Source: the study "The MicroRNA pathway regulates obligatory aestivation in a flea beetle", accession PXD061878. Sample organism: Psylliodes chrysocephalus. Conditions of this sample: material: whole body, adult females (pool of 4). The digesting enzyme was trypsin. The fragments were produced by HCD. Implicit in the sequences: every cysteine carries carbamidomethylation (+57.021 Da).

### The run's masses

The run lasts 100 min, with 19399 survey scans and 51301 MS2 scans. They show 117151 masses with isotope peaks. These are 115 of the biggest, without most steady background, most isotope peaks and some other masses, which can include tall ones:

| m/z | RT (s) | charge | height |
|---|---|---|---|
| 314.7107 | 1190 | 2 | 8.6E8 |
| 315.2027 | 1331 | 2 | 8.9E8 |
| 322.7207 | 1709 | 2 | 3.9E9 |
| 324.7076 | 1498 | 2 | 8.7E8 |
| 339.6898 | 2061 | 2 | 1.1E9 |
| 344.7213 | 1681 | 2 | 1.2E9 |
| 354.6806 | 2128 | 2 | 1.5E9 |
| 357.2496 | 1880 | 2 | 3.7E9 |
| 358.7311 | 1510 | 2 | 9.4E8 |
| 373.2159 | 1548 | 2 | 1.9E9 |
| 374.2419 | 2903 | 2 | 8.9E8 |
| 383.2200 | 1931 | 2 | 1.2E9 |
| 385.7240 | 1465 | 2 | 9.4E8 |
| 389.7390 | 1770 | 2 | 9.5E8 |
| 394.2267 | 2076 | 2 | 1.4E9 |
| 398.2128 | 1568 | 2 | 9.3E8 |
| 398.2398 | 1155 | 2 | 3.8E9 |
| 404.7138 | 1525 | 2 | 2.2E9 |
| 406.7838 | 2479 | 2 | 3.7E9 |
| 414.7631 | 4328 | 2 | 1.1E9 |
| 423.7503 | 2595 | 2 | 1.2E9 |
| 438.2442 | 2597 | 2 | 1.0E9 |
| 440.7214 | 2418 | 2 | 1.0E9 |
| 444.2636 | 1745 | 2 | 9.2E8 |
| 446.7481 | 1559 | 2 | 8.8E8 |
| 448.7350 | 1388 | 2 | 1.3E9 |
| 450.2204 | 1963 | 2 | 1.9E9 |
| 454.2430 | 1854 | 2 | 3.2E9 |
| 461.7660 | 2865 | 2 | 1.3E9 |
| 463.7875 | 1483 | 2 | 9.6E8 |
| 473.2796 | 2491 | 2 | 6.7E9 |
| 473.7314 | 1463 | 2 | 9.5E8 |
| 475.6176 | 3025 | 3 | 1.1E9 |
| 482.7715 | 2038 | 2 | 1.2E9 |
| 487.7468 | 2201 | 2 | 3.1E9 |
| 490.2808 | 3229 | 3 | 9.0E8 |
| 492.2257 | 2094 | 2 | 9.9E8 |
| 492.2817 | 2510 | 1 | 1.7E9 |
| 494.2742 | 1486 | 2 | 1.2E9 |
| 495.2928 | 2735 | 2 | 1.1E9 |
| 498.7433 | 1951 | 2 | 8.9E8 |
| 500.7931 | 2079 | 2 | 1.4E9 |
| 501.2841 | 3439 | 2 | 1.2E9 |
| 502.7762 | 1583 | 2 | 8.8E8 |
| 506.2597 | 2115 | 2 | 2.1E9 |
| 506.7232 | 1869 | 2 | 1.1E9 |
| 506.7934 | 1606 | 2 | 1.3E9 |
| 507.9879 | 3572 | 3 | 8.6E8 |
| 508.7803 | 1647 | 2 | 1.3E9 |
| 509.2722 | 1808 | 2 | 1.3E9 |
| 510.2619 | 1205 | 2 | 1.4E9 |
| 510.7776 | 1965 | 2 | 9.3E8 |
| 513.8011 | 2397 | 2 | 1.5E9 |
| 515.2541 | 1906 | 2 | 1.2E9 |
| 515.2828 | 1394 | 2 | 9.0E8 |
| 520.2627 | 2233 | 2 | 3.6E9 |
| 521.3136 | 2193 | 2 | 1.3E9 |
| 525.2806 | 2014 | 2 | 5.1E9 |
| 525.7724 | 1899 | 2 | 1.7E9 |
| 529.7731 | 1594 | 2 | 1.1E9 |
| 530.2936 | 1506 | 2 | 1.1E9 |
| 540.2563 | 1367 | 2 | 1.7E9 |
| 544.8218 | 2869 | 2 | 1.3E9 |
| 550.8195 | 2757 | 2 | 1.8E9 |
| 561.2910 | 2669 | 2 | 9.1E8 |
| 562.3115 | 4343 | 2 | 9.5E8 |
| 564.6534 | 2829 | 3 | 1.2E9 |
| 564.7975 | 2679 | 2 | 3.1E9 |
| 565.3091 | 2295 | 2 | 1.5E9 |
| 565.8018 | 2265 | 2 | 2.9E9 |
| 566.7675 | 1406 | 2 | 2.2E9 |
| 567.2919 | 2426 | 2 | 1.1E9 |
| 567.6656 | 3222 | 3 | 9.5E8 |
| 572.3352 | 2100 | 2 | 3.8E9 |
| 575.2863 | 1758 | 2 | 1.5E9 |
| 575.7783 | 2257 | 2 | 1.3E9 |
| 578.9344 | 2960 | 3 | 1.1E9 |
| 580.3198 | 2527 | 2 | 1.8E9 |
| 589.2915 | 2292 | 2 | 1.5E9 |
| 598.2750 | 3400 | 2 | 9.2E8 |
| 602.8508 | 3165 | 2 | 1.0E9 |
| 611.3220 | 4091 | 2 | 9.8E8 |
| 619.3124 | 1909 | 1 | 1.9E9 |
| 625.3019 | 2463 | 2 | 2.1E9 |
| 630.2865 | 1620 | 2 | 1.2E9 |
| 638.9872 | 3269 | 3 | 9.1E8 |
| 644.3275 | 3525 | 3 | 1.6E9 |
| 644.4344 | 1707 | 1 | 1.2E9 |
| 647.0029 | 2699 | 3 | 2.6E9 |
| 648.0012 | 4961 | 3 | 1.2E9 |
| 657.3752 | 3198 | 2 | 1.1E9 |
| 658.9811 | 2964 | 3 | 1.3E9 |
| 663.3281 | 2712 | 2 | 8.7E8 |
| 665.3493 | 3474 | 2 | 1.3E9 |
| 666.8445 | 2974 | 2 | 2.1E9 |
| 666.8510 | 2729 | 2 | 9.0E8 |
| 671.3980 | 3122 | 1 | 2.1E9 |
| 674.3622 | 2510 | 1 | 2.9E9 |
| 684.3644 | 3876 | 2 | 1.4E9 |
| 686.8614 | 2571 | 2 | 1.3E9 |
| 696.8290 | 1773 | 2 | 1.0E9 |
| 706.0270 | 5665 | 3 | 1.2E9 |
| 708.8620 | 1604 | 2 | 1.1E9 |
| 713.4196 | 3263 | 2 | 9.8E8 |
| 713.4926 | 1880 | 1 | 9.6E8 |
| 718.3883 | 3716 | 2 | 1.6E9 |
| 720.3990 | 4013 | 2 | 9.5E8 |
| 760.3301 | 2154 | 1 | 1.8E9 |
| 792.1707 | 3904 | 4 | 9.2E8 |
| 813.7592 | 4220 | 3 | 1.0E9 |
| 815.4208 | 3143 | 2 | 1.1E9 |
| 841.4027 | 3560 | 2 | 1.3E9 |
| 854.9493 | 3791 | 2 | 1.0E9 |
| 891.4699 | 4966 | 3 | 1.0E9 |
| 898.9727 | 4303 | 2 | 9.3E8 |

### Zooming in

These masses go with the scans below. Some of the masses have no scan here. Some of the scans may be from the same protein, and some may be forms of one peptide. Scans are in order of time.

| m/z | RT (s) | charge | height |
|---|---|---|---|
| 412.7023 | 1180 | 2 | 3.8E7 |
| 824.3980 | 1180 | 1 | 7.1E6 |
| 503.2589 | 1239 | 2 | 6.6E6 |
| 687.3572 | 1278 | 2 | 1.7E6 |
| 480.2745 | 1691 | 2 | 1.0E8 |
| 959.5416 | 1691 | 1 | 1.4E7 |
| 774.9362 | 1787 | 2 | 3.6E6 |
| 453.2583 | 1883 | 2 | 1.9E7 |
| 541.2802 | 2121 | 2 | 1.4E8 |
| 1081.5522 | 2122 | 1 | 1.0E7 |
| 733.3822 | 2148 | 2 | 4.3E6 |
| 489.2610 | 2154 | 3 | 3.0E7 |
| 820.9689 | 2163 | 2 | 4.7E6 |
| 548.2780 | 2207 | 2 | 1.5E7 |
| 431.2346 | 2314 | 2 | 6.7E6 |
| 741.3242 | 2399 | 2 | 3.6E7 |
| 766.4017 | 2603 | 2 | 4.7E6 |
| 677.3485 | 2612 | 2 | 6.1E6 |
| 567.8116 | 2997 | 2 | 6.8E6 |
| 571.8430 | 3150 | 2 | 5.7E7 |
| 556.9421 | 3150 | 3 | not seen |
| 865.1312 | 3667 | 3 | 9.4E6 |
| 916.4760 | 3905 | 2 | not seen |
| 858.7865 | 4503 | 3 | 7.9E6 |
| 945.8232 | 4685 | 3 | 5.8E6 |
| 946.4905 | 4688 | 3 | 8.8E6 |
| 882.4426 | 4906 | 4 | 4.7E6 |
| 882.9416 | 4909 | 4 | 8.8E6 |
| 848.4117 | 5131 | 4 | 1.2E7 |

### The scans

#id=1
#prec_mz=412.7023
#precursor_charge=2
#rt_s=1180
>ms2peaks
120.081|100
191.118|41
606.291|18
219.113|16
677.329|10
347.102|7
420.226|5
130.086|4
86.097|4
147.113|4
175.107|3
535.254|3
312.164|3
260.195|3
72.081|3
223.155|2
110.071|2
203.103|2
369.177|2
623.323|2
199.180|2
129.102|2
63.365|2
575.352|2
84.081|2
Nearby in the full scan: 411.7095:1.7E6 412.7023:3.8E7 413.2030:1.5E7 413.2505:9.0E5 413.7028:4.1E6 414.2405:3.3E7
Ion assignments: 147.113 -> y1, 260.195 -> y2, 420.226 -> y3, 535.254 -> y4, 606.291 -> y5, 677.329 -> y6, 219.113 -> b2, 129.102 -> y1-H2O, 130.086 -> y1-NH3, 191.118 -> a2, 347.102 -> int(ADC), 84.081 -> immonium K-NH3, 86.097 -> immonium L/I, 120.081 -> immonium F
Proposed sequence: FAADCIK (very strong)
From: Transaldolase (PSYICH_LOCUS2941, A0A9P0CM88)

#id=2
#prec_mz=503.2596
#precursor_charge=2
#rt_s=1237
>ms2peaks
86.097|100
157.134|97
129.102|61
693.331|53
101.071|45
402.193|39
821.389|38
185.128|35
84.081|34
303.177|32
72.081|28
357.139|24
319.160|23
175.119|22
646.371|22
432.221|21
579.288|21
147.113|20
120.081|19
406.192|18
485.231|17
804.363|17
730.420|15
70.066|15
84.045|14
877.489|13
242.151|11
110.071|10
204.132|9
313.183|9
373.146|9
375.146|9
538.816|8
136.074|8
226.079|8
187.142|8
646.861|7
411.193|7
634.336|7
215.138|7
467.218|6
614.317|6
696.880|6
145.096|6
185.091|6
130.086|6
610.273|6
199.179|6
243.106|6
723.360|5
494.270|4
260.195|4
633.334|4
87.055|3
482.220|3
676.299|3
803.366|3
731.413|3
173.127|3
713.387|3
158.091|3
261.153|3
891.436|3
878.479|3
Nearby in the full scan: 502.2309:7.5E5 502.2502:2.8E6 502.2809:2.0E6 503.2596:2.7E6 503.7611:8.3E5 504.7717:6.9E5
Ion assignments: 175.119 -> y1, 303.177 -> y3, 432.221 -> y4, 579.288 -> y5, 693.331 -> y6, 821.389 -> y7, 185.128 -> b2, 313.183 -> b3, 158.091 -> y1-NH3, 676.299 -> y6-NH3, 804.363 -> y7-NH3, 402.193 -> y7-H2O²⁺, 157.134 -> a2, 242.151 -> int(LQ), 243.106 -> int(QN), 84.045 -> immonium E-H2O, 86.097 -> immonium L/I, 87.055 -> immonium N, 101.071 -> immonium Q, 120.081 -> immonium F
Proposed sequence: ALQNFEGAR (very strong)
From: Pyrroline-5-carboxylate reductase (PSYICH_LOCUS9884, A0A9P0GHM4)

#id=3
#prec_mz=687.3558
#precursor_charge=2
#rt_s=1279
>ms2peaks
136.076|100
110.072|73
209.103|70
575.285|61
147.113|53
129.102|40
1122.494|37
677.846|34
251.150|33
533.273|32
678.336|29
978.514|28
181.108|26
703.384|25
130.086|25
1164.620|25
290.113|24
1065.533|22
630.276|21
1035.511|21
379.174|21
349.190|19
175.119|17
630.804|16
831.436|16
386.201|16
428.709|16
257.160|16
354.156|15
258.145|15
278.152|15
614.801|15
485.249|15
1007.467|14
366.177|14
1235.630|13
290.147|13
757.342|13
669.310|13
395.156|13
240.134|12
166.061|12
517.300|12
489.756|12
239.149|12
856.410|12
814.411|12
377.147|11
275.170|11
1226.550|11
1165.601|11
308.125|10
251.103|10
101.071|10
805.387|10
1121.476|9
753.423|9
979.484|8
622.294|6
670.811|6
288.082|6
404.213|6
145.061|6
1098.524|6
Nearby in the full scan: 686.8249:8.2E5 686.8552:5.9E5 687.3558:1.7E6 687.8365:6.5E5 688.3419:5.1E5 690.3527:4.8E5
Ion assignments: 147.113 -> y1, 275.170 -> y2, 404.213 -> y3, 517.300 -> y4, 753.423 -> y6, 1235.630 -> y10, 209.103 -> b2, 757.342 -> b6, 379.174 -> b6²⁺, 856.410 -> b7, 428.709 -> b7²⁺, 485.249 -> b8²⁺, 1098.524 -> b9, 129.102 -> y1-H2O, 130.086 -> y1-NH3, 257.160 -> y2-H2O, 258.145 -> y2-NH3, 386.201 -> y3-H2O, 354.156 -> b3-H2O, 181.108 -> a2, 677.846 -> precursor-H2O²⁺, 678.336 -> precursor-NH3²⁺, 101.071 -> immonium Q, 110.072 -> immonium H, 136.076 -> immonium Y
Proposed sequence: HAYTFHVIEQK as its M+1 isotope (very strong)
From: Phytanoyl-CoA dioxygenase (PSYICH_LOCUS15246, A0A9P0DF52)

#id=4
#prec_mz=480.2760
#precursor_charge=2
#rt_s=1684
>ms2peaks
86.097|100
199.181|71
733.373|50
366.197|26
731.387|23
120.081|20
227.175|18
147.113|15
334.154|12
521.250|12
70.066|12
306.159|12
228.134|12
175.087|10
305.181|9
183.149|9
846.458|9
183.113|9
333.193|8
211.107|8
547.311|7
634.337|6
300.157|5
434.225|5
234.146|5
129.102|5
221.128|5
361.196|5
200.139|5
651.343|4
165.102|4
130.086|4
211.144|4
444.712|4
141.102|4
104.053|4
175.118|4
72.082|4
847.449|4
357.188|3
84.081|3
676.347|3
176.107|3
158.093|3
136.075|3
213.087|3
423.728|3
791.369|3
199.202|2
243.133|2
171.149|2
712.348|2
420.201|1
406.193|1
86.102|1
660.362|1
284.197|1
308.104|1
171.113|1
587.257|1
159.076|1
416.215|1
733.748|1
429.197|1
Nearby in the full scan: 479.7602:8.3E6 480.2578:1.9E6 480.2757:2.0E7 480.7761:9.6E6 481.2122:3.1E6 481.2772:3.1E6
Ion assignments: 147.113 -> y1, 234.146 -> y2, 305.181 -> y3, 434.225 -> y4, 547.311 -> y5, 676.347 -> y6, 733.373 -> y7, 846.458 -> y8, 423.728 -> y8²⁺, 227.175 -> b2, 284.197 -> b3, 129.102 -> y1-H2O, 130.086 -> y1-NH3, 416.215 -> y4-H2O, 199.181 -> a2, 159.076 -> int(AS), 171.113 -> int(LG), 243.133 -> int(EL), 300.157 -> int(LGE), 429.197 -> int(GELE), 84.081 -> immonium K-NH3, 86.097 -> immonium L/I
Proposed sequence: LLGELEASK (very strong)
From: Transaldolase (PSYICH_LOCUS2941, A0A9P0CM88)

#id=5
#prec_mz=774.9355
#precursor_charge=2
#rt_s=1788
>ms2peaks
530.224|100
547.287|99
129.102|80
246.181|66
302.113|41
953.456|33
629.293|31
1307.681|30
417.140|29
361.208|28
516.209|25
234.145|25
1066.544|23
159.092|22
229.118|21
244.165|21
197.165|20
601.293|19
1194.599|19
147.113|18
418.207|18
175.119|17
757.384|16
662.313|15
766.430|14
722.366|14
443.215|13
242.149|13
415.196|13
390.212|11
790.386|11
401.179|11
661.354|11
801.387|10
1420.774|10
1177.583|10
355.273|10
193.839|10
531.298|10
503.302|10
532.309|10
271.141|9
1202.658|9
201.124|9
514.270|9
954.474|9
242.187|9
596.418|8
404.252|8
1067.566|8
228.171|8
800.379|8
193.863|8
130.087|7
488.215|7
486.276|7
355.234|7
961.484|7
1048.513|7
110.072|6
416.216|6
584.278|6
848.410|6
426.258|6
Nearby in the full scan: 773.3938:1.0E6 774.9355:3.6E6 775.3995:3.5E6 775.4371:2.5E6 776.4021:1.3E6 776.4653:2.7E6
Ion assignments: 147.113 -> y1, 234.145 -> y2, 404.252 -> y4, 532.309 -> y5, 661.354 -> y6, 790.386 -> y7, 953.456 -> y8, 1066.544 -> y9, 1194.599 -> y10, 1307.681 -> y11, 1420.774 -> y12, 242.187 -> b2, 355.273 -> b3, 596.418 -> b5, 1202.658 -> b10, 129.102 -> y1-H2O, 130.087 -> y1-NH3, 1048.513 -> y9-H2O, 1177.583 -> y10-NH3, 766.430 -> precursor-NH3²⁺, 355.234 -> int(IIQ)
Proposed sequence: KIIQLYEEQGISK (very strong)
From: Transaldolase (PSYICH_LOCUS2941, A0A9P0CM88)

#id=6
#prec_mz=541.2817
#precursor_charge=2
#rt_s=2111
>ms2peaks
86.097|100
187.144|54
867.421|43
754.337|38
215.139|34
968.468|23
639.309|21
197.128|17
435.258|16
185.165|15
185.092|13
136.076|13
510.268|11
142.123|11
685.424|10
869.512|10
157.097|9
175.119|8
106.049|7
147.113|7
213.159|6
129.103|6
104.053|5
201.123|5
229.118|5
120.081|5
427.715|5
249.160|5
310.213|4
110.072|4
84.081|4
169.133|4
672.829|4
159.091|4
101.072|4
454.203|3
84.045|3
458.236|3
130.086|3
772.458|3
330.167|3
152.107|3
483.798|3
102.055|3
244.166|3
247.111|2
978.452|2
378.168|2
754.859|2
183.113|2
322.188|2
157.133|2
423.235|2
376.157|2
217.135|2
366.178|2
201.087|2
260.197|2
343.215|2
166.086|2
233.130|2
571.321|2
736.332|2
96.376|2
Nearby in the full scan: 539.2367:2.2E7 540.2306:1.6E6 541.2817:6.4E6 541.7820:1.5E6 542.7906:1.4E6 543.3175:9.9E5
Ion assignments: 175.119 -> y1, 322.188 -> y2, 423.235 -> y3, 510.268 -> y4, 639.309 -> y5, 754.337 -> y6, 867.421 -> y7, 968.468 -> y8, 215.139 -> b2, 736.332 -> y6-H2O, 197.128 -> b2-H2O, 310.213 -> b3-H2O, 187.144 -> a2, 201.123 -> int(LD-CO), 229.118 -> int(LD), 330.167 -> int(TLD), 84.045 -> immonium E-H2O, 86.097 -> immonium L/I, 102.055 -> immonium E, 120.081 -> immonium F
Proposed sequence: ITLDESTFR (very strong)
From: Transaldolase (PSYICH_LOCUS2941, A0A9P0CM88)

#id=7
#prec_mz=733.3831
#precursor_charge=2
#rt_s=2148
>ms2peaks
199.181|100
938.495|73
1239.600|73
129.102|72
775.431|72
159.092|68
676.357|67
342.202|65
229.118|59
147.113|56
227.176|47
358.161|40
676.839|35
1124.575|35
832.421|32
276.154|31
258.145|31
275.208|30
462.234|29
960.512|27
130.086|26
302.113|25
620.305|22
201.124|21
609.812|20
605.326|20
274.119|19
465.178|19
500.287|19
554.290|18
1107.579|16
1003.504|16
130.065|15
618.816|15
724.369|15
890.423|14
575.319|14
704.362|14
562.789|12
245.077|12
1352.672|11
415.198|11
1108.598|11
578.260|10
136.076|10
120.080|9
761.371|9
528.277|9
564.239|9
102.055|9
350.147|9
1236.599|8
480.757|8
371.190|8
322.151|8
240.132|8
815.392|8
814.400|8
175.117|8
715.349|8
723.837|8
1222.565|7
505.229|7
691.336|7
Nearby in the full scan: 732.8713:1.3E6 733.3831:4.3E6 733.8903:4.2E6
Ion assignments: 147.113 -> y1, 275.208 -> y2, 605.326 -> y5, 676.357 -> y6, 775.431 -> y7, 938.495 -> y8, 1124.575 -> y9, 562.789 -> y9²⁺, 1239.600 -> y10, 620.305 -> y10²⁺, 1352.672 -> y11, 676.839 -> y11²⁺, 227.176 -> b2, 342.202 -> b3, 528.277 -> b4, 691.336 -> b5, 129.102 -> y1-H2O, 130.086 -> y1-NH3, 1222.565 -> y10-NH3, 199.181 -> a2, 500.287 -> a4, 201.124 -> int(LD-CO), 229.118 -> int(LD), 274.119 -> int(DW-CO), 302.113 -> int(DW), 350.147 -> int(WY), 415.198 -> int(LDW), 465.178 -> int(DWY), 578.260 -> int(LDWY), 136.076 -> immonium Y, 159.092 -> immonium W
Proposed sequence: ILDWYVANTDKK (strong)
From: Transaldolase (PSYICH_LOCUS2941, A0A9P0CM88)

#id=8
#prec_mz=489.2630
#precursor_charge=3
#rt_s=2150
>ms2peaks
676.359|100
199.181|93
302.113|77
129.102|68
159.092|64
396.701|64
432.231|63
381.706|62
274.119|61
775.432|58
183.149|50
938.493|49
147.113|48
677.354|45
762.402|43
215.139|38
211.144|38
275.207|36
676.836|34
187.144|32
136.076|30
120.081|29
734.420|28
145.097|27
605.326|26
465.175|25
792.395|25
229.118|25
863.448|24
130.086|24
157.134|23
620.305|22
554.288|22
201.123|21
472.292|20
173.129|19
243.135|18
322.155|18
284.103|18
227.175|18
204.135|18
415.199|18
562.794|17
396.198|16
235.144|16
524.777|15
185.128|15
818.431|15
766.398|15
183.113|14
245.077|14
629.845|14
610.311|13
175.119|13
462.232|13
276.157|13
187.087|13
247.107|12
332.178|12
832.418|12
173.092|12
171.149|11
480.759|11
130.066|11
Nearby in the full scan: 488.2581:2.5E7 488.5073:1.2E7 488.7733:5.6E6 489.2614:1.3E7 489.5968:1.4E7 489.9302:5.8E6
The same neutral mass as scan 7, at another charge and at about the same time. The peaks in common include scan 7's y2, y5, y6, y7, y8, y9²⁺, y10²⁺ and y11²⁺.
Ion assignments: 147.113 -> y1, 275.207 -> y2, 605.326 -> y5, 676.359 -> y6, 775.432 -> y7, 938.493 -> y8, 562.794 -> y9²⁺, 620.305 -> y10²⁺, 676.836 -> y11²⁺, 227.175 -> b2, 129.102 -> y1-H2O, 130.086 -> y1-NH3, 199.181 -> a2, 415.199 -> int(LDW), 465.175 -> int(DWY), 136.076 -> immonium Y, 159.092 -> immonium W
Proposed sequence: ILDWYVANTDKK (very strong)
From: Transaldolase (PSYICH_LOCUS2941, A0A9P0CM88)

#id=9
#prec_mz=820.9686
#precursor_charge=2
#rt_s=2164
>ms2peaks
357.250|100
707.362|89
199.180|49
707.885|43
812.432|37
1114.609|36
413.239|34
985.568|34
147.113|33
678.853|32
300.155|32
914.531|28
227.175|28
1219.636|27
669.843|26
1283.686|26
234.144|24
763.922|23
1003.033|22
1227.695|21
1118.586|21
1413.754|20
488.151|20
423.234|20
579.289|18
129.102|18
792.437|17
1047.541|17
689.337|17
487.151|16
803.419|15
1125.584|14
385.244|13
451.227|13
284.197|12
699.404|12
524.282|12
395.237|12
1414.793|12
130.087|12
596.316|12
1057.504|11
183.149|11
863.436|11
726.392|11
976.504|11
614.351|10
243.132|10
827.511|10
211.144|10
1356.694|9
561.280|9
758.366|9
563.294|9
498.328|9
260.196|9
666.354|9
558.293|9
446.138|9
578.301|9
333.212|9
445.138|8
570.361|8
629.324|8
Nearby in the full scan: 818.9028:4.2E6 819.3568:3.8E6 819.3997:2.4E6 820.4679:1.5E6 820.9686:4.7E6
Ion assignments: 147.113 -> y1, 260.196 -> y2, 357.250 -> y3, 570.361 -> y5, 699.404 -> y6, 914.531 -> y8, 985.568 -> y9, 1114.609 -> y10, 1227.695 -> y11, 614.351 -> y11²⁺, 1413.754 -> y13, 763.922 -> y14²⁺, 227.175 -> b2, 284.197 -> b3, 413.239 -> b4, 1283.686 -> b12, 129.102 -> y1-H2O, 130.087 -> y1-NH3, 199.180 -> a2, 385.244 -> a4, 183.149 -> int(PI-CO), 211.144 -> int(PI), 243.132 -> int(EL), 300.155 -> int(LGE)
Proposed sequence: LLGELEASKENVPIK as its M+1 isotope (very strong)
From: Transaldolase (PSYICH_LOCUS2941, A0A9P0CM88)

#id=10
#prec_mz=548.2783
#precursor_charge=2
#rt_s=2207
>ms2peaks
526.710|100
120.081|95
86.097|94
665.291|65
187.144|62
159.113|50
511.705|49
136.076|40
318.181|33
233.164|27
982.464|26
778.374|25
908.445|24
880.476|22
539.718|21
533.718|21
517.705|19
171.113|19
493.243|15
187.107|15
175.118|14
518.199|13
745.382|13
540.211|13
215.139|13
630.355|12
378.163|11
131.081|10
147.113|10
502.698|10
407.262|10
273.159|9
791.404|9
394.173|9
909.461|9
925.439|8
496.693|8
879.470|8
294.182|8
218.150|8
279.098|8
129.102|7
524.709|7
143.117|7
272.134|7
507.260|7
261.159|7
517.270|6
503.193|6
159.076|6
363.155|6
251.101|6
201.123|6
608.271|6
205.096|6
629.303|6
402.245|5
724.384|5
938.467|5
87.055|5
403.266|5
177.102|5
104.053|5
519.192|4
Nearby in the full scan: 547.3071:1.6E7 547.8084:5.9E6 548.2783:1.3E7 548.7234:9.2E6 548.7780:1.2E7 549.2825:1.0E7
Ion assignments: 147.113 -> y1, 218.150 -> y2, 493.243 -> y5, 608.271 -> y6, 665.291 -> y7, 778.374 -> y8, 925.439 -> y9, 982.464 -> y10, 171.113 -> b2, 318.181 -> b3, 129.102 -> y1-H2O, 201.123 -> y2-NH3, 143.117 -> a2, 86.097 -> immonium L/I, 104.053 -> immonium M, 120.081 -> immonium F
Proposed sequence: IGFIGDGSMAK (very strong)
From: Pyrroline-5-carboxylate reductase (PSYICH_LOCUS9884, A0A9P0GHM4)

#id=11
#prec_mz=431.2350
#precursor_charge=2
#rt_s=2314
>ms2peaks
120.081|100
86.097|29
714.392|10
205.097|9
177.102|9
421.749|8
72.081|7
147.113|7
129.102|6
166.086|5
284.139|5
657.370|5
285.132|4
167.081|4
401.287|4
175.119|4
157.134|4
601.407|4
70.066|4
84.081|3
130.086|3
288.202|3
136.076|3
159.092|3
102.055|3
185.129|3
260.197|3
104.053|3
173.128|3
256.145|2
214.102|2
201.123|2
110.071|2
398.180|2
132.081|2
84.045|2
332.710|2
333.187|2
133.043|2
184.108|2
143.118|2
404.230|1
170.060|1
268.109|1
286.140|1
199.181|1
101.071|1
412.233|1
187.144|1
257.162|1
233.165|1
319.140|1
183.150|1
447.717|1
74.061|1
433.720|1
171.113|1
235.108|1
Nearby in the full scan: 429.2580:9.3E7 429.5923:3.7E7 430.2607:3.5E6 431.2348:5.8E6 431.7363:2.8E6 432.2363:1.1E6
Ion assignments: 147.113 -> y1, 333.187 -> y2, 657.370 -> y6, 714.392 -> y7, 205.097 -> b2, 319.140 -> b4, 129.102 -> y1-H2O, 130.086 -> y1-NH3, 412.233 -> y3-H2O, 177.102 -> a2, 143.118 -> int(GL-CO), 171.113 -> int(GL), 256.145 -> int(PW-CO), 284.139 -> int(PW), 70.066 -> immonium P, 84.081 -> immonium K-NH3, 86.097 -> immonium L/I, 120.081 -> immonium F, 159.092 -> immonium W
Proposed sequence: FGGGLPWK (very strong)
From: Gamma-glutamyl transpeptidase (PSYICH_LOCUS13003, A0A9P0D717)

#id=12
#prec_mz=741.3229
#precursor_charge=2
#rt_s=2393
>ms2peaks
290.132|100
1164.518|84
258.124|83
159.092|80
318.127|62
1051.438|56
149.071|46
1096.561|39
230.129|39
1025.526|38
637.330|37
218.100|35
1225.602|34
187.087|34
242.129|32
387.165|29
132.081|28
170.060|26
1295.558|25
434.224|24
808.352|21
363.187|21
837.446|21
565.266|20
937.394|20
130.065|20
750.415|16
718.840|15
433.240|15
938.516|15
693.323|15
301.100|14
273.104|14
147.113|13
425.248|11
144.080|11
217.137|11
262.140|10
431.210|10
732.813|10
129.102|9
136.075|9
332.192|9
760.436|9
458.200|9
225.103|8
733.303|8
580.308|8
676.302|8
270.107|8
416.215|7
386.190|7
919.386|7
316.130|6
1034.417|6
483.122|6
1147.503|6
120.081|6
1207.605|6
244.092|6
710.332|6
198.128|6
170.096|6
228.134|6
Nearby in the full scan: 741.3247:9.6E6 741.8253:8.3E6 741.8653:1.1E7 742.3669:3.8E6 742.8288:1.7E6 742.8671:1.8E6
Ion assignments: 147.113 -> y1, 262.140 -> y2, 363.187 -> y3, 434.224 -> y4, 565.266 -> y5, 693.323 -> y6, 808.352 -> y7, 937.394 -> y8, 1051.438 -> y9, 1164.518 -> y10, 1295.558 -> y11, 318.127 -> b2, 431.210 -> b3, 129.102 -> y1-H2O, 416.215 -> y4-H2O, 676.302 -> y6-NH3, 919.386 -> y8-H2O, 1034.417 -> y9-NH3, 1147.503 -> y10-NH3, 290.132 -> a2, 732.813 -> precursor-NH3²⁺, 228.134 -> int(LN), 244.092 -> int(NE), 159.092 -> immonium W
Proposed sequence: WMLNEDQMATDK (very strong)
From: Transaldolase (PSYICH_LOCUS2941, A0A9P0CM88)

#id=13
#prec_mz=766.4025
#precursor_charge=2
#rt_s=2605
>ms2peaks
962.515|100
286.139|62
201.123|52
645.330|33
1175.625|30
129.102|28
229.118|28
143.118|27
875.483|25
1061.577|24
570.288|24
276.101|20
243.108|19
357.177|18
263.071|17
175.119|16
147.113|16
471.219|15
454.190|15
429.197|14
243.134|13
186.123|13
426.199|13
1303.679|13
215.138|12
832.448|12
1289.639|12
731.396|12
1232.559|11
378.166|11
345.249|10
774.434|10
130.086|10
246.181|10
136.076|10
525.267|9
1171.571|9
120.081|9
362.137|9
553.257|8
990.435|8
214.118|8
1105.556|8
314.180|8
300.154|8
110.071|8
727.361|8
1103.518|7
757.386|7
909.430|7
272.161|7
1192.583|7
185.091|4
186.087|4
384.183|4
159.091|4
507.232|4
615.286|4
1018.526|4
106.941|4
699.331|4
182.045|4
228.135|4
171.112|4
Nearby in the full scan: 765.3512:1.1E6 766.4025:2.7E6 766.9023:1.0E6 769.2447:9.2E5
Ion assignments: 147.113 -> y1, 246.181 -> y2, 345.249 -> y3, 774.434 -> y7, 875.483 -> y8, 962.515 -> y9, 1061.577 -> y10, 1175.625 -> y11, 1303.679 -> y13, 229.118 -> b2, 286.139 -> b3, 357.177 -> b4, 471.219 -> b5, 570.288 -> b6, 129.102 -> y1-H2O, 130.086 -> y1-NH3, 454.190 -> b5-NH3, 553.257 -> b6-NH3, 201.123 -> a2, 143.118 -> int(LG-CO), 171.112 -> int(LG), 186.087 -> int(AN), 186.123 -> int(NV-CO), 214.118 -> int(NV), 243.108 -> int(GAN)
Proposed sequence: DLGANVSTDNSLVVK (very strong)
From: Pyrroline-5-carboxylate reductase (PSYICH_LOCUS9884, A0A9P0GHM4)
Probably co-isolated: IEPSSWTSIQEVR/2 at m/z 766.39, with 175.119 -> y1, 243.134 -> b2, 832.448 -> y7, 1018.526 -> y8, 1105.556 -> y9, 1289.639 -> y11

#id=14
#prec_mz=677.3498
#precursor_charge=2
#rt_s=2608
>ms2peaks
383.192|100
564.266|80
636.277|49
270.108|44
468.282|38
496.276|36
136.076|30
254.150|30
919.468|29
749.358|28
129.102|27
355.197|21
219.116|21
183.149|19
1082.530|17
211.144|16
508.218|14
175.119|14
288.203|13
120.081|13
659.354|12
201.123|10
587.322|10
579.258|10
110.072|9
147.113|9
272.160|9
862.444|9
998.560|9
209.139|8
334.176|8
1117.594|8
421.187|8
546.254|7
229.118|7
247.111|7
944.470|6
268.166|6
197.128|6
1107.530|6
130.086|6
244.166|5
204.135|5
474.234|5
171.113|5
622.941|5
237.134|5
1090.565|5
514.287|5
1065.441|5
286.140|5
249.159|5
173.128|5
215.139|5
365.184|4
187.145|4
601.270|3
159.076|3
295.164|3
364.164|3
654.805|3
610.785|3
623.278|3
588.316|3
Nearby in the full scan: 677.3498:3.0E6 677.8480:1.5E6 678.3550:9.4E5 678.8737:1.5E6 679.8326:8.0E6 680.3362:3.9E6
Ion assignments: 147.113 -> y1, 204.135 -> y2, 364.164 -> y3, 421.187 -> y4, 508.218 -> y5, 579.258 -> y6, 636.277 -> y7, 749.358 -> y8, 862.444 -> y9, 919.468 -> y10, 1082.530 -> y11, 159.076 -> b2, 272.160 -> b3, 129.102 -> y1-H2O, 130.086 -> y1-NH3, 254.150 -> b3-H2O, 474.234 -> b5-H2O, 587.322 -> b6-H2O, 244.166 -> a3, 334.176 -> int(IYG), 136.076 -> immonium Y
Proposed sequence: GTIYGLLGASGCGK (strong)
From: Uncharacterized protein (PSYICH_LOCUS2187, A0A9P0G875)

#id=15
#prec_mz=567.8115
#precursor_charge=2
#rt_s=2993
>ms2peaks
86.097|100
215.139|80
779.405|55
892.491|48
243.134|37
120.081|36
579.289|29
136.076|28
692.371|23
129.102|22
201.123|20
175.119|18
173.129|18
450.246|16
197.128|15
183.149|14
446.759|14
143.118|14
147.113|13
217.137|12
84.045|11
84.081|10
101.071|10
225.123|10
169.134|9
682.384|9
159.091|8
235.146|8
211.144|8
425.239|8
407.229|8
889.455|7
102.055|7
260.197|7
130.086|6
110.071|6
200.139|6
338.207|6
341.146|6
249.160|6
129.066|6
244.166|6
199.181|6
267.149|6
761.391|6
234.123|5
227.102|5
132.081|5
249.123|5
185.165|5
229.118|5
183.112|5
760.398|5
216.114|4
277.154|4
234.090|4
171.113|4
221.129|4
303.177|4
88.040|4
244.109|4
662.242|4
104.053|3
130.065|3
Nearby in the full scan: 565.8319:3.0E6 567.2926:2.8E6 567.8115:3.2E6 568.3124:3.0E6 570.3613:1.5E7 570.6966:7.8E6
Ion assignments: 175.119 -> y1, 303.177 -> y2, 450.246 -> y3, 579.289 -> y4, 692.371 -> y5, 779.405 -> y6, 892.491 -> y7, 243.134 -> b2, 761.391 -> y6-H2O, 225.123 -> b2-H2O, 338.207 -> b3-H2O, 425.239 -> b4-H2O, 102.055 -> a1, 215.139 -> a2, 173.129 -> int(LS-CO), 183.112 -> int(LS-H2O), 201.123 -> int(LS), 84.045 -> immonium E-H2O, 86.097 -> immonium L/I, 101.071 -> immonium Q, 120.081 -> immonium F
Proposed sequence: EILSLEFQR (very strong)
From: EF-hand domain-containing protein (PSYICH_LOCUS5633, A0A9P0CUK3)

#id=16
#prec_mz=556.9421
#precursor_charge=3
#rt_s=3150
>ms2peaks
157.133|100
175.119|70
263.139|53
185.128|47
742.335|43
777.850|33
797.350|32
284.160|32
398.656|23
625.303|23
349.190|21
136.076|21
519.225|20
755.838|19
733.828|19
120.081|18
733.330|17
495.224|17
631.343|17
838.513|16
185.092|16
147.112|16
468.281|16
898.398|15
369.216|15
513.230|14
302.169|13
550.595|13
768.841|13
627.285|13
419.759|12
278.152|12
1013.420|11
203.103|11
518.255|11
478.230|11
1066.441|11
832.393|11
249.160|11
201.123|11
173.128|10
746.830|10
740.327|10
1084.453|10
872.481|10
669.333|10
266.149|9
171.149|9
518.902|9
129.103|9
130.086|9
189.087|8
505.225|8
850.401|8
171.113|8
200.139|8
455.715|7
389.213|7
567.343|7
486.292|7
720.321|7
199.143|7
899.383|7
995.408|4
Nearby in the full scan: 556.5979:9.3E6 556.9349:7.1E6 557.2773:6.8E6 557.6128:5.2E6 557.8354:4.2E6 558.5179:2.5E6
Ion assignments: 147.112 -> y1, 278.152 -> y2, 349.190 -> y3, 478.230 -> y4, 625.303 -> y5, 740.327 -> y6, 797.350 -> y7, 898.398 -> y8, 1013.420 -> y9, 1084.453 -> y10, 185.128 -> b2, 486.292 -> b5, 129.103 -> y1-H2O, 130.086 -> y1-NH3, 995.408 -> y9-H2O, 1066.441 -> y10-H2O, 369.216 -> b4-H2O, 468.281 -> b5-H2O, 567.343 -> b6-H2O, 157.133 -> a2, 284.160 -> int(TTV-H2O), 302.169 -> int(TTV), 120.081 -> immonium F
Proposed sequence: ALTTVVADTGDFEAMK (very strong)
From: Transaldolase (PSYICH_LOCUS2941, A0A9P0CM88)

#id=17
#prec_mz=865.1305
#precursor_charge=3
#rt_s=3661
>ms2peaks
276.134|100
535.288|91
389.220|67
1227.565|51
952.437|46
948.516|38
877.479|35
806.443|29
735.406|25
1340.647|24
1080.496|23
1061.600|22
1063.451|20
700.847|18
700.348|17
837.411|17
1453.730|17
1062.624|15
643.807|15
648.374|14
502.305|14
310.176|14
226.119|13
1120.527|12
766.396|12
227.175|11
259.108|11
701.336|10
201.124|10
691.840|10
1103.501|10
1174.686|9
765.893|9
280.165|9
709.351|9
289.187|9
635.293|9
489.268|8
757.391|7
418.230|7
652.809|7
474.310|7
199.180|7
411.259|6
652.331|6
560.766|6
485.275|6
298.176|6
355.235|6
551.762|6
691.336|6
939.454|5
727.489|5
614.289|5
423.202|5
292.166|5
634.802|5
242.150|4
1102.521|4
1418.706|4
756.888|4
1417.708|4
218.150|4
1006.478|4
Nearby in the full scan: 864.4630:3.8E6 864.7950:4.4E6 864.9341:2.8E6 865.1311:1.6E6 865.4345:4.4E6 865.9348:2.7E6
Ion assignments: 310.176 -> y2, 535.288 -> y4, 648.374 -> y5, 735.406 -> y6, 806.443 -> y7, 877.479 -> y8, 948.516 -> y9, 1061.600 -> y10, 1174.686 -> y11, 1006.478 -> b9, 1120.527 -> b10, 560.766 -> b10²⁺, 652.809 -> b12²⁺, 1417.708 -> b13, 709.351 -> b13²⁺, 765.893 -> b14²⁺, 292.166 -> y2-H2O, 1102.521 -> b10-H2O, 1103.501 -> b10-NH3, 551.762 -> b10-H2O²⁺, 643.807 -> b12-H2O²⁺, 700.348 -> b13-H2O²⁺, 700.847 -> b13-NH3²⁺, 756.888 -> b14-H2O²⁺, 757.391 -> b14-NH3²⁺, 199.180 -> int(LI-CO), 201.124 -> int(SL), 226.119 -> int(PQ), 227.175 -> int(LI), 280.165 -> int(PSL-H2O), 298.176 -> int(PSL), 389.220 -> int(YKP), 411.259 -> int(PSLI), 766.396 -> b14²⁺ M+1, 1418.706 -> b13 M+1
Proposed sequence: QYKPTDATTNPSLILAAASLPQYK as its M+2 isotope (very strong)
From: Transaldolase (PSYICH_LOCUS2941, A0A9P0CM88)

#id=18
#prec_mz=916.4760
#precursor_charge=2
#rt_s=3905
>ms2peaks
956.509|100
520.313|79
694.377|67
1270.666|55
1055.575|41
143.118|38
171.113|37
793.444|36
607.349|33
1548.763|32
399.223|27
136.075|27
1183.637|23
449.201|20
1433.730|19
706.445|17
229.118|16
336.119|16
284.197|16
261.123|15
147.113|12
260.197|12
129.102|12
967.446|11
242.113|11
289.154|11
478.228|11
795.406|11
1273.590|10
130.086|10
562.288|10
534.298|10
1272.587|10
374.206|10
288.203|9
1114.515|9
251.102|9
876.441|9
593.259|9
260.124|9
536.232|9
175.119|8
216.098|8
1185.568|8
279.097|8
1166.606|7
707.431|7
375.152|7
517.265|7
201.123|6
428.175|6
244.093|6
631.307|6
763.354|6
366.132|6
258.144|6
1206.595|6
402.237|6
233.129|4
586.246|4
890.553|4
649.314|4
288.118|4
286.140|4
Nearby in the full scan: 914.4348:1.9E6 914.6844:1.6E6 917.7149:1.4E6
Ion assignments: 147.113 -> y1, 260.197 -> y2, 520.313 -> y4, 607.349 -> y5, 694.377 -> y6, 793.444 -> y7, 956.509 -> y8, 1055.575 -> y9, 1183.637 -> y10, 1270.666 -> y11, 1433.730 -> y12, 1548.763 -> y13, 171.113 -> b2, 284.197 -> b3, 399.223 -> b4, 562.288 -> b5, 649.314 -> b6, 876.441 -> b8, 129.102 -> y1-H2O, 130.086 -> y1-NH3, 1166.606 -> y10-NH3, 631.307 -> b6-H2O, 143.118 -> a2, 201.123 -> int(ID-CO), 216.098 -> int(SQ), 229.118 -> int(ID), 233.129 -> int(PY-CO), 251.102 -> int(YS), 261.123 -> int(PY), 279.097 -> int(DY), 366.132 -> int(DYS), 374.206 -> int(PYI), 478.228 -> int(YSQV), 136.075 -> immonium Y
Proposed sequence: GLIDYSQVYVSSPYIK (very strong)
From: Pyrroline-5-carboxylate reductase (PSYICH_LOCUS9884, A0A9P0GHM4)

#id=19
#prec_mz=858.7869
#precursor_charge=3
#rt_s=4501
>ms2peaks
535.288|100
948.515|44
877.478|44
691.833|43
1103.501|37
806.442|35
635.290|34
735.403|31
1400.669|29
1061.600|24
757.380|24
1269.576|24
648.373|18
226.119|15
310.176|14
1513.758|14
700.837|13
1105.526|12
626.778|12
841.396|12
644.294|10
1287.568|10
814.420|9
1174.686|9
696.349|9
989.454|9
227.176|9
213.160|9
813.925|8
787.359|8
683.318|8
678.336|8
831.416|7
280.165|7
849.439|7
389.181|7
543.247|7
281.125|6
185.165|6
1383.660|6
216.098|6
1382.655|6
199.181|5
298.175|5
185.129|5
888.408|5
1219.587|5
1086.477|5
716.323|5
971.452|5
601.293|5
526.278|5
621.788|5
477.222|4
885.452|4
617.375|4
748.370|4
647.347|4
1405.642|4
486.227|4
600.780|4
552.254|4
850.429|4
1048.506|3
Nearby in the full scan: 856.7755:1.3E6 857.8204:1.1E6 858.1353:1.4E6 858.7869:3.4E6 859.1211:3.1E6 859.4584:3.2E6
Ion assignments: 310.176 -> y2, 535.288 -> y4, 648.373 -> y5, 735.403 -> y6, 806.442 -> y7, 877.478 -> y8, 948.515 -> y9, 1061.600 -> y10, 1174.686 -> y11, 601.293 -> b5, 716.323 -> b6, 787.359 -> b7, 888.408 -> b8, 989.454 -> b9, 1103.501 -> b10, 552.254 -> b10²⁺, 600.780 -> b11²⁺, 644.294 -> b12²⁺, 1400.669 -> b13, 700.837 -> b13²⁺, 1513.758 -> b14, 757.380 -> b14²⁺, 813.925 -> b15²⁺, 849.439 -> b16²⁺, 971.452 -> b9-H2O, 486.227 -> b9-H2O²⁺, 1086.477 -> b10-NH3, 543.247 -> b10-H2O²⁺, 1269.576 -> b12-H2O, 635.290 -> b12-H2O²⁺, 1382.655 -> b13-H2O, 691.833 -> b13-H2O²⁺, 748.370 -> b14-H2O²⁺, 185.129 -> int(LA), 199.181 -> int(LI-CO), 216.098 -> int(TN), 226.119 -> int(PQ), 227.176 -> int(LI), 280.165 -> int(PSL-H2O), 298.175 -> int(PSL), 389.181 -> int(PQY), 814.420 -> b15²⁺ M+1, 1383.660 -> b13-H2O M+1
Proposed sequence: [Gln->pyro-Glu]-QYKPTDATTNPSLILAAASLPQYK (very strong)
From: Transaldolase (PSYICH_LOCUS2941, A0A9P0CM88)

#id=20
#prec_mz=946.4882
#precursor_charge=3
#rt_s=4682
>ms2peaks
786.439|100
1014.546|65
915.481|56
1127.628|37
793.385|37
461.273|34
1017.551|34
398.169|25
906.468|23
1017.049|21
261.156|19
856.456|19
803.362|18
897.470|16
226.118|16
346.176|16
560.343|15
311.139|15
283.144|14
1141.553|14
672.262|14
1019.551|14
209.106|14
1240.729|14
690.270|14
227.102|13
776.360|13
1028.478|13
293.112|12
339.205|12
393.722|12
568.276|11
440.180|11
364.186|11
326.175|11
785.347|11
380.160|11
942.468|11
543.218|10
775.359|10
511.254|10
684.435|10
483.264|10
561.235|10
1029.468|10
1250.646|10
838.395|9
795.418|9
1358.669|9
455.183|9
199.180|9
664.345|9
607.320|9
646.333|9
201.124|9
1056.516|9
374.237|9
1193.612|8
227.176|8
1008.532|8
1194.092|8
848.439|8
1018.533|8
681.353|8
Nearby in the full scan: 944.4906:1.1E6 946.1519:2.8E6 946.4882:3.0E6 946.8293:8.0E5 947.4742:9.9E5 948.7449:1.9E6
Ion assignments: 261.156 -> y2, 374.237 -> y3, 461.273 -> y4, 560.343 -> y5, 786.439 -> y7, 393.722 -> y7²⁺, 915.481 -> y8, 1014.546 -> y9, 1127.628 -> y10, 1240.729 -> y11, 1017.049 -> y20²⁺, 201.124 -> b2, 364.186 -> b3, 511.254 -> b4, 803.362 -> b6, 1028.478 -> b9, 1141.553 -> b10, 897.470 -> y8-H2O, 1008.532 -> y20-NH3²⁺, 346.176 -> b3-H2O, 785.347 -> b6-H2O, 483.264 -> a4, 199.180 -> int(LL-CO), 226.118 -> int(PGA), 227.102 -> int(EP), 227.176 -> int(LL), 283.144 -> int(YF-CO), 293.112 -> int(YE), 311.139 -> int(YF), 339.205 -> int(PGAL), 380.160 -> int(SYF-H2O), 398.169 -> int(SYF), 440.180 -> int(FYE), 561.235 -> int(SYFY), 1017.551 -> y20²⁺ M+1
Proposed sequence: ISYFYEPGALGPNGELLVEPEVSLNK as its M+2 isotope (moderate); alternatively ISYFYEPGALGPN[Deamidated]GELLVEPEVSLNK as its M+1 isotope (very weak)
From: Phytanoyl-CoA dioxygenase (PSYICH_LOCUS15246, A0A9P0DF52)

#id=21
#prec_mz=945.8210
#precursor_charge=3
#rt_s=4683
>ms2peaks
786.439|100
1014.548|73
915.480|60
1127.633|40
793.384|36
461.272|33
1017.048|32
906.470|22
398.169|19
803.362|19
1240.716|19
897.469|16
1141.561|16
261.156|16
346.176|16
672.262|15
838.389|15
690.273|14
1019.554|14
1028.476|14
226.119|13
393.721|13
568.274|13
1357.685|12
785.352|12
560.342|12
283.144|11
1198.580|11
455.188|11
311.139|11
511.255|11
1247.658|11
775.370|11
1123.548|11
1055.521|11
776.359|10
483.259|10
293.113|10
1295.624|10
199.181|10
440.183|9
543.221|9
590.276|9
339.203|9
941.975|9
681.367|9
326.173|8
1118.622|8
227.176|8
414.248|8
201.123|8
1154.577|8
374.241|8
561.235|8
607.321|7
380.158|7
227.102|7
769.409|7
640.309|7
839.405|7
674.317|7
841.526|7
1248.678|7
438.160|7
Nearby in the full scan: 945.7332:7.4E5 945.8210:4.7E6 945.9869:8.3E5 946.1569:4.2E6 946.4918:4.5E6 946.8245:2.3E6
Ion assignments: 261.156 -> y2, 374.241 -> y3, 461.272 -> y4, 560.342 -> y5, 786.439 -> y7, 393.721 -> y7²⁺, 915.480 -> y8, 1014.548 -> y9, 1127.633 -> y10, 1240.716 -> y11, 1017.048 -> y20²⁺, 201.123 -> b2, 511.255 -> b4, 674.317 -> b5, 803.362 -> b6, 1028.476 -> b9, 1141.561 -> b10, 1198.580 -> b11, 1295.624 -> b12, 769.409 -> y7-NH3, 897.469 -> y8-H2O, 1154.577 -> y22-NH3²⁺, 346.176 -> b3-H2O, 785.352 -> b6-H2O, 1123.548 -> b10-H2O, 483.259 -> a4, 775.370 -> a6, 199.181 -> int(LL-CO), 226.119 -> int(PGA), 227.102 -> int(EP), 227.176 -> int(LL), 283.144 -> int(YF-CO), 293.113 -> int(YE), 311.139 -> int(YF), 326.173 -> int(VEP), 339.203 -> int(PGAL), 398.169 -> int(SYF), 440.183 -> int(FYE), 561.235 -> int(SYFY)
Proposed sequence: ISYFYEPGALGPNGELLVEPEVSLNK (very strong)
From: Phytanoyl-CoA dioxygenase (PSYICH_LOCUS15246, A0A9P0DF52)

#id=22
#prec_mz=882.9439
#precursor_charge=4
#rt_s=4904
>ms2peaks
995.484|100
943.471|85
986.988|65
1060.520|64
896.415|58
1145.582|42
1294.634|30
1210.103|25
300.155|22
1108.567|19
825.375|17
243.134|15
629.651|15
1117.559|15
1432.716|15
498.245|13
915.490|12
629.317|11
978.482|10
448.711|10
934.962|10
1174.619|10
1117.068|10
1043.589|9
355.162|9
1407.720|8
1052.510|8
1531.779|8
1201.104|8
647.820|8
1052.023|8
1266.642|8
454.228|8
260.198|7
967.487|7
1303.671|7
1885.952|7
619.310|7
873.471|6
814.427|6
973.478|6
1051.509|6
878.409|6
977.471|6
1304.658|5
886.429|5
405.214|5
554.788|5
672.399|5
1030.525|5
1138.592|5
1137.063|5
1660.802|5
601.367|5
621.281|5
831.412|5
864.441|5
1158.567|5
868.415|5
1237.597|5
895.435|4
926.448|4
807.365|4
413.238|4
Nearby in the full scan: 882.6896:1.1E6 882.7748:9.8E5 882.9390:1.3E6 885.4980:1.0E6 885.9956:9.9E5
Ion assignments: 260.198 -> y2, 601.367 -> y5, 672.399 -> y6, 915.490 -> y8, 1043.589 -> y9, 1174.619 -> y10, 1303.671 -> y11, 1432.716 -> y12, 1531.779 -> y13, 943.471 -> y16²⁺, 629.317 -> y16³⁺, 986.988 -> y17²⁺, 1060.520 -> y18²⁺, 1117.068 -> y19²⁺, 1145.582 -> y20²⁺, 1210.103 -> y21²⁺, 1266.642 -> y22²⁺, 405.214 -> b3, 825.375 -> b7, 896.415 -> b8, 448.711 -> b8²⁺, 995.484 -> b9, 498.245 -> b9²⁺, 1108.567 -> b10, 554.788 -> b10²⁺, 619.310 -> b11²⁺, 1294.634 -> b12, 647.820 -> b12²⁺, 1407.720 -> b13, 886.429 -> y15-NH3²⁺, 934.962 -> y16-NH3²⁺, 978.482 -> y17-NH3²⁺, 1051.509 -> y18-H2O²⁺, 1137.063 -> y20-NH3²⁺, 807.365 -> b7-H2O, 878.409 -> b8-H2O, 977.471 -> b9-H2O, 868.415 -> a8, 967.487 -> a9, 243.134 -> int(IE), 300.155 -> int(IEG), 355.162 -> int(PQE), 413.238 -> int(AVIE), 454.228 -> int(PQEV), 629.651 -> y16³⁺ M+1
Proposed sequence: KFETDGFAVIEGLFSPQEVEEMKNEANNLIK as its M+2 isotope (very strong)
From: Phytanoyl-CoA dioxygenase (PSYICH_LOCUS15246, A0A9P0DF52)

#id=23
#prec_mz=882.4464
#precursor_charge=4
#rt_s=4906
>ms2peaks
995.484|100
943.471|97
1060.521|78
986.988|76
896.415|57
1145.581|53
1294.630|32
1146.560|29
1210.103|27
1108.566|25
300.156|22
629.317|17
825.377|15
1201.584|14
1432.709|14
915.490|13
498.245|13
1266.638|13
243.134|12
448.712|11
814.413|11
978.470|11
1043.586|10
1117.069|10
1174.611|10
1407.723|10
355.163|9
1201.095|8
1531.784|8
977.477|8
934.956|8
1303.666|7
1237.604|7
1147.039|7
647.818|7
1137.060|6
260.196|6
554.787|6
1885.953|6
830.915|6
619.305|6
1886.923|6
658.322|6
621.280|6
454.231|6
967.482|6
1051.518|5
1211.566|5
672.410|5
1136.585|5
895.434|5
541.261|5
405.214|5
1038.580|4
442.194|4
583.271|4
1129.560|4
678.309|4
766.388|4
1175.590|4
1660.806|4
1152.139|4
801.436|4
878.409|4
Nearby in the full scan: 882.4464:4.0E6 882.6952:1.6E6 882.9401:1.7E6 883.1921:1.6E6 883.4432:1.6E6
Ion assignments: 260.196 -> y2, 672.410 -> y6, 801.436 -> y7, 915.490 -> y8, 1043.586 -> y9, 1174.611 -> y10, 1303.666 -> y11, 1432.709 -> y12, 1531.784 -> y13, 766.388 -> y13²⁺, 1660.806 -> y14, 830.915 -> y14²⁺, 1885.953 -> y16, 943.471 -> y16²⁺, 629.317 -> y16³⁺, 986.988 -> y17²⁺, 658.322 -> y17³⁺, 1060.521 -> y18²⁺, 1117.069 -> y19²⁺, 1145.581 -> y20²⁺, 1210.103 -> y21²⁺, 1266.638 -> y22²⁺, 405.214 -> b3, 621.280 -> b5, 678.309 -> b6, 825.377 -> b7, 896.415 -> b8, 448.712 -> b8²⁺, 995.484 -> b9, 498.245 -> b9²⁺, 1108.566 -> b10, 554.787 -> b10²⁺, 1237.604 -> b11, 619.305 -> b11²⁺, 1294.630 -> b12, 647.818 -> b12²⁺, 1407.723 -> b13, 934.956 -> y16-NH3²⁺, 1051.518 -> y18-H2O²⁺, 1137.060 -> y20-NH3²⁺, 1201.095 -> y21-H2O²⁺, 1201.584 -> y21-NH3²⁺, 878.409 -> b8-H2O, 977.477 -> b9-H2O, 978.470 -> b9-NH3, 967.482 -> a9, 243.134 -> int(IE), 300.156 -> int(IEG), 355.163 -> int(PQE), 442.194 -> int(SPQE), 454.231 -> int(PQEV), 583.271 -> int(PQEVE)
Proposed sequence: KFETDGFAVIEGLFSPQEVEEMKNEANNLIK (strong)
From: Phytanoyl-CoA dioxygenase (PSYICH_LOCUS15246, A0A9P0DF52)

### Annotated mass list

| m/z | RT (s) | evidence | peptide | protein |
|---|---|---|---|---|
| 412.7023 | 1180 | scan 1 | FAADCIK | Transaldolase (A0A9P0CM88) |
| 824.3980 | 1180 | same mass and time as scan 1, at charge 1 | FAADCIK | Transaldolase (A0A9P0CM88) |
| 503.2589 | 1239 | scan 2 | ALQNFEGAR | Pyrroline-5-carboxylate reductase (A0A9P0GHM4) |
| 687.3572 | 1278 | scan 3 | HAYTFHVIEQK as its M+1 isotope | Phytanoyl-CoA dioxygenase (A0A9P0DF52) |
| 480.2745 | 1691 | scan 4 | LLGELEASK | Transaldolase (A0A9P0CM88) |
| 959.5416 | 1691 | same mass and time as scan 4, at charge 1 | LLGELEASK | Transaldolase (A0A9P0CM88) |
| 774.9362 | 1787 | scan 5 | KIIQLYEEQGISK | Transaldolase (A0A9P0CM88) |
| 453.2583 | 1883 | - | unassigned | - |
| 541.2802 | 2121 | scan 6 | ITLDESTFR | Transaldolase (A0A9P0CM88) |
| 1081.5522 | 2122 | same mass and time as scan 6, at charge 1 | ITLDESTFR | Transaldolase (A0A9P0CM88) |
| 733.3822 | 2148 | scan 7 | ILDWYVANTDKK | Transaldolase (A0A9P0CM88) |
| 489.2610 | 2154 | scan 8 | ILDWYVANTDKK | Transaldolase (A0A9P0CM88) |
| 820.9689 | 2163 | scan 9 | LLGELEASKENVPIK as its M+1 isotope | Transaldolase (A0A9P0CM88) |
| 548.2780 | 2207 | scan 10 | IGFIGDGSMAK | Pyrroline-5-carboxylate reductase (A0A9P0GHM4) |
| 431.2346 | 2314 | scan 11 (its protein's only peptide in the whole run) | FGGGLPWK | Gamma-glutamyl transpeptidase (A0A9P0D717) (rests on one peptide) |
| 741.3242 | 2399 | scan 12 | WMLNEDQMATDK | Transaldolase (A0A9P0CM88) |
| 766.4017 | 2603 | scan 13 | DLGANVSTDNSLVVK | Pyrroline-5-carboxylate reductase (A0A9P0GHM4) |
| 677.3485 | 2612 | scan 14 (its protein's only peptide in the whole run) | GTIYGLLGASGCGK | Uncharacterized protein (A0A9P0G875) (rests on one peptide) |
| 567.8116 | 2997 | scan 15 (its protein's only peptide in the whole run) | EILSLEFQR | EF-hand domain-containing protein (A0A9P0CUK3) (rests on one peptide) |
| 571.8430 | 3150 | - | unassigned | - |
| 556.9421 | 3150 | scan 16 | ALTTVVADTGDFEAMK | Transaldolase (A0A9P0CM88) |
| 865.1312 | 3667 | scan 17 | QYKPTDATTNPSLILAAASLPQYK as its M+2 isotope | Transaldolase (A0A9P0CM88) |
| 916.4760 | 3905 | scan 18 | GLIDYSQVYVSSPYIK | Pyrroline-5-carboxylate reductase (A0A9P0GHM4) |
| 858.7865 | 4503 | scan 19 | [Gln->pyro-Glu]-QYKPTDATTNPSLILAAASLPQYK | Transaldolase (A0A9P0CM88) |
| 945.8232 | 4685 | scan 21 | ISYFYEPGALGPNGELLVEPEVSLNK | Phytanoyl-CoA dioxygenase (A0A9P0DF52) |
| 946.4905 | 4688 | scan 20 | ISYFYEPGALGPNGELLVEPEVSLNK as its M+2 isotope (uncertain) | Phytanoyl-CoA dioxygenase (A0A9P0DF52) |
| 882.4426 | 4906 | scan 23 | KFETDGFAVIEGLFSPQEVEEMKNEANNLIK | Phytanoyl-CoA dioxygenase (A0A9P0DF52) |
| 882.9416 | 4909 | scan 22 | KFETDGFAVIEGLFSPQEVEEMKNEANNLIK as its M+2 isotope | Phytanoyl-CoA dioxygenase (A0A9P0DF52) |
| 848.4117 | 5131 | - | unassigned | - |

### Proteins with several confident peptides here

- Scans 1, 4, 5, 6, 7, 8, 9, 12, 16, 17 and 19: 9 peptides of Transaldolase (PSYICH_LOCUS2941, A0A9P0CM88). These scans cover residues 20-59, 124-136, 193-204, 259-273, 287-307 and 315-321 of its 333 residues.
- Scans 2, 10, 13 and 18: 4 peptides of Pyrroline-5-carboxylate reductase (PSYICH_LOCUS9884, A0A9P0GHM4). These scans cover residues 34-44, 54-69, 76-90 and 140-148 of its 309 residues.
- Scans 3, 20, 21, 22 and 23: 3 peptides of Phytanoyl-CoA dioxygenase (PSYICH_LOCUS15246, A0A9P0DF52). These scans cover residues 8-38, 71-96 and 170-180 of its 202 residues.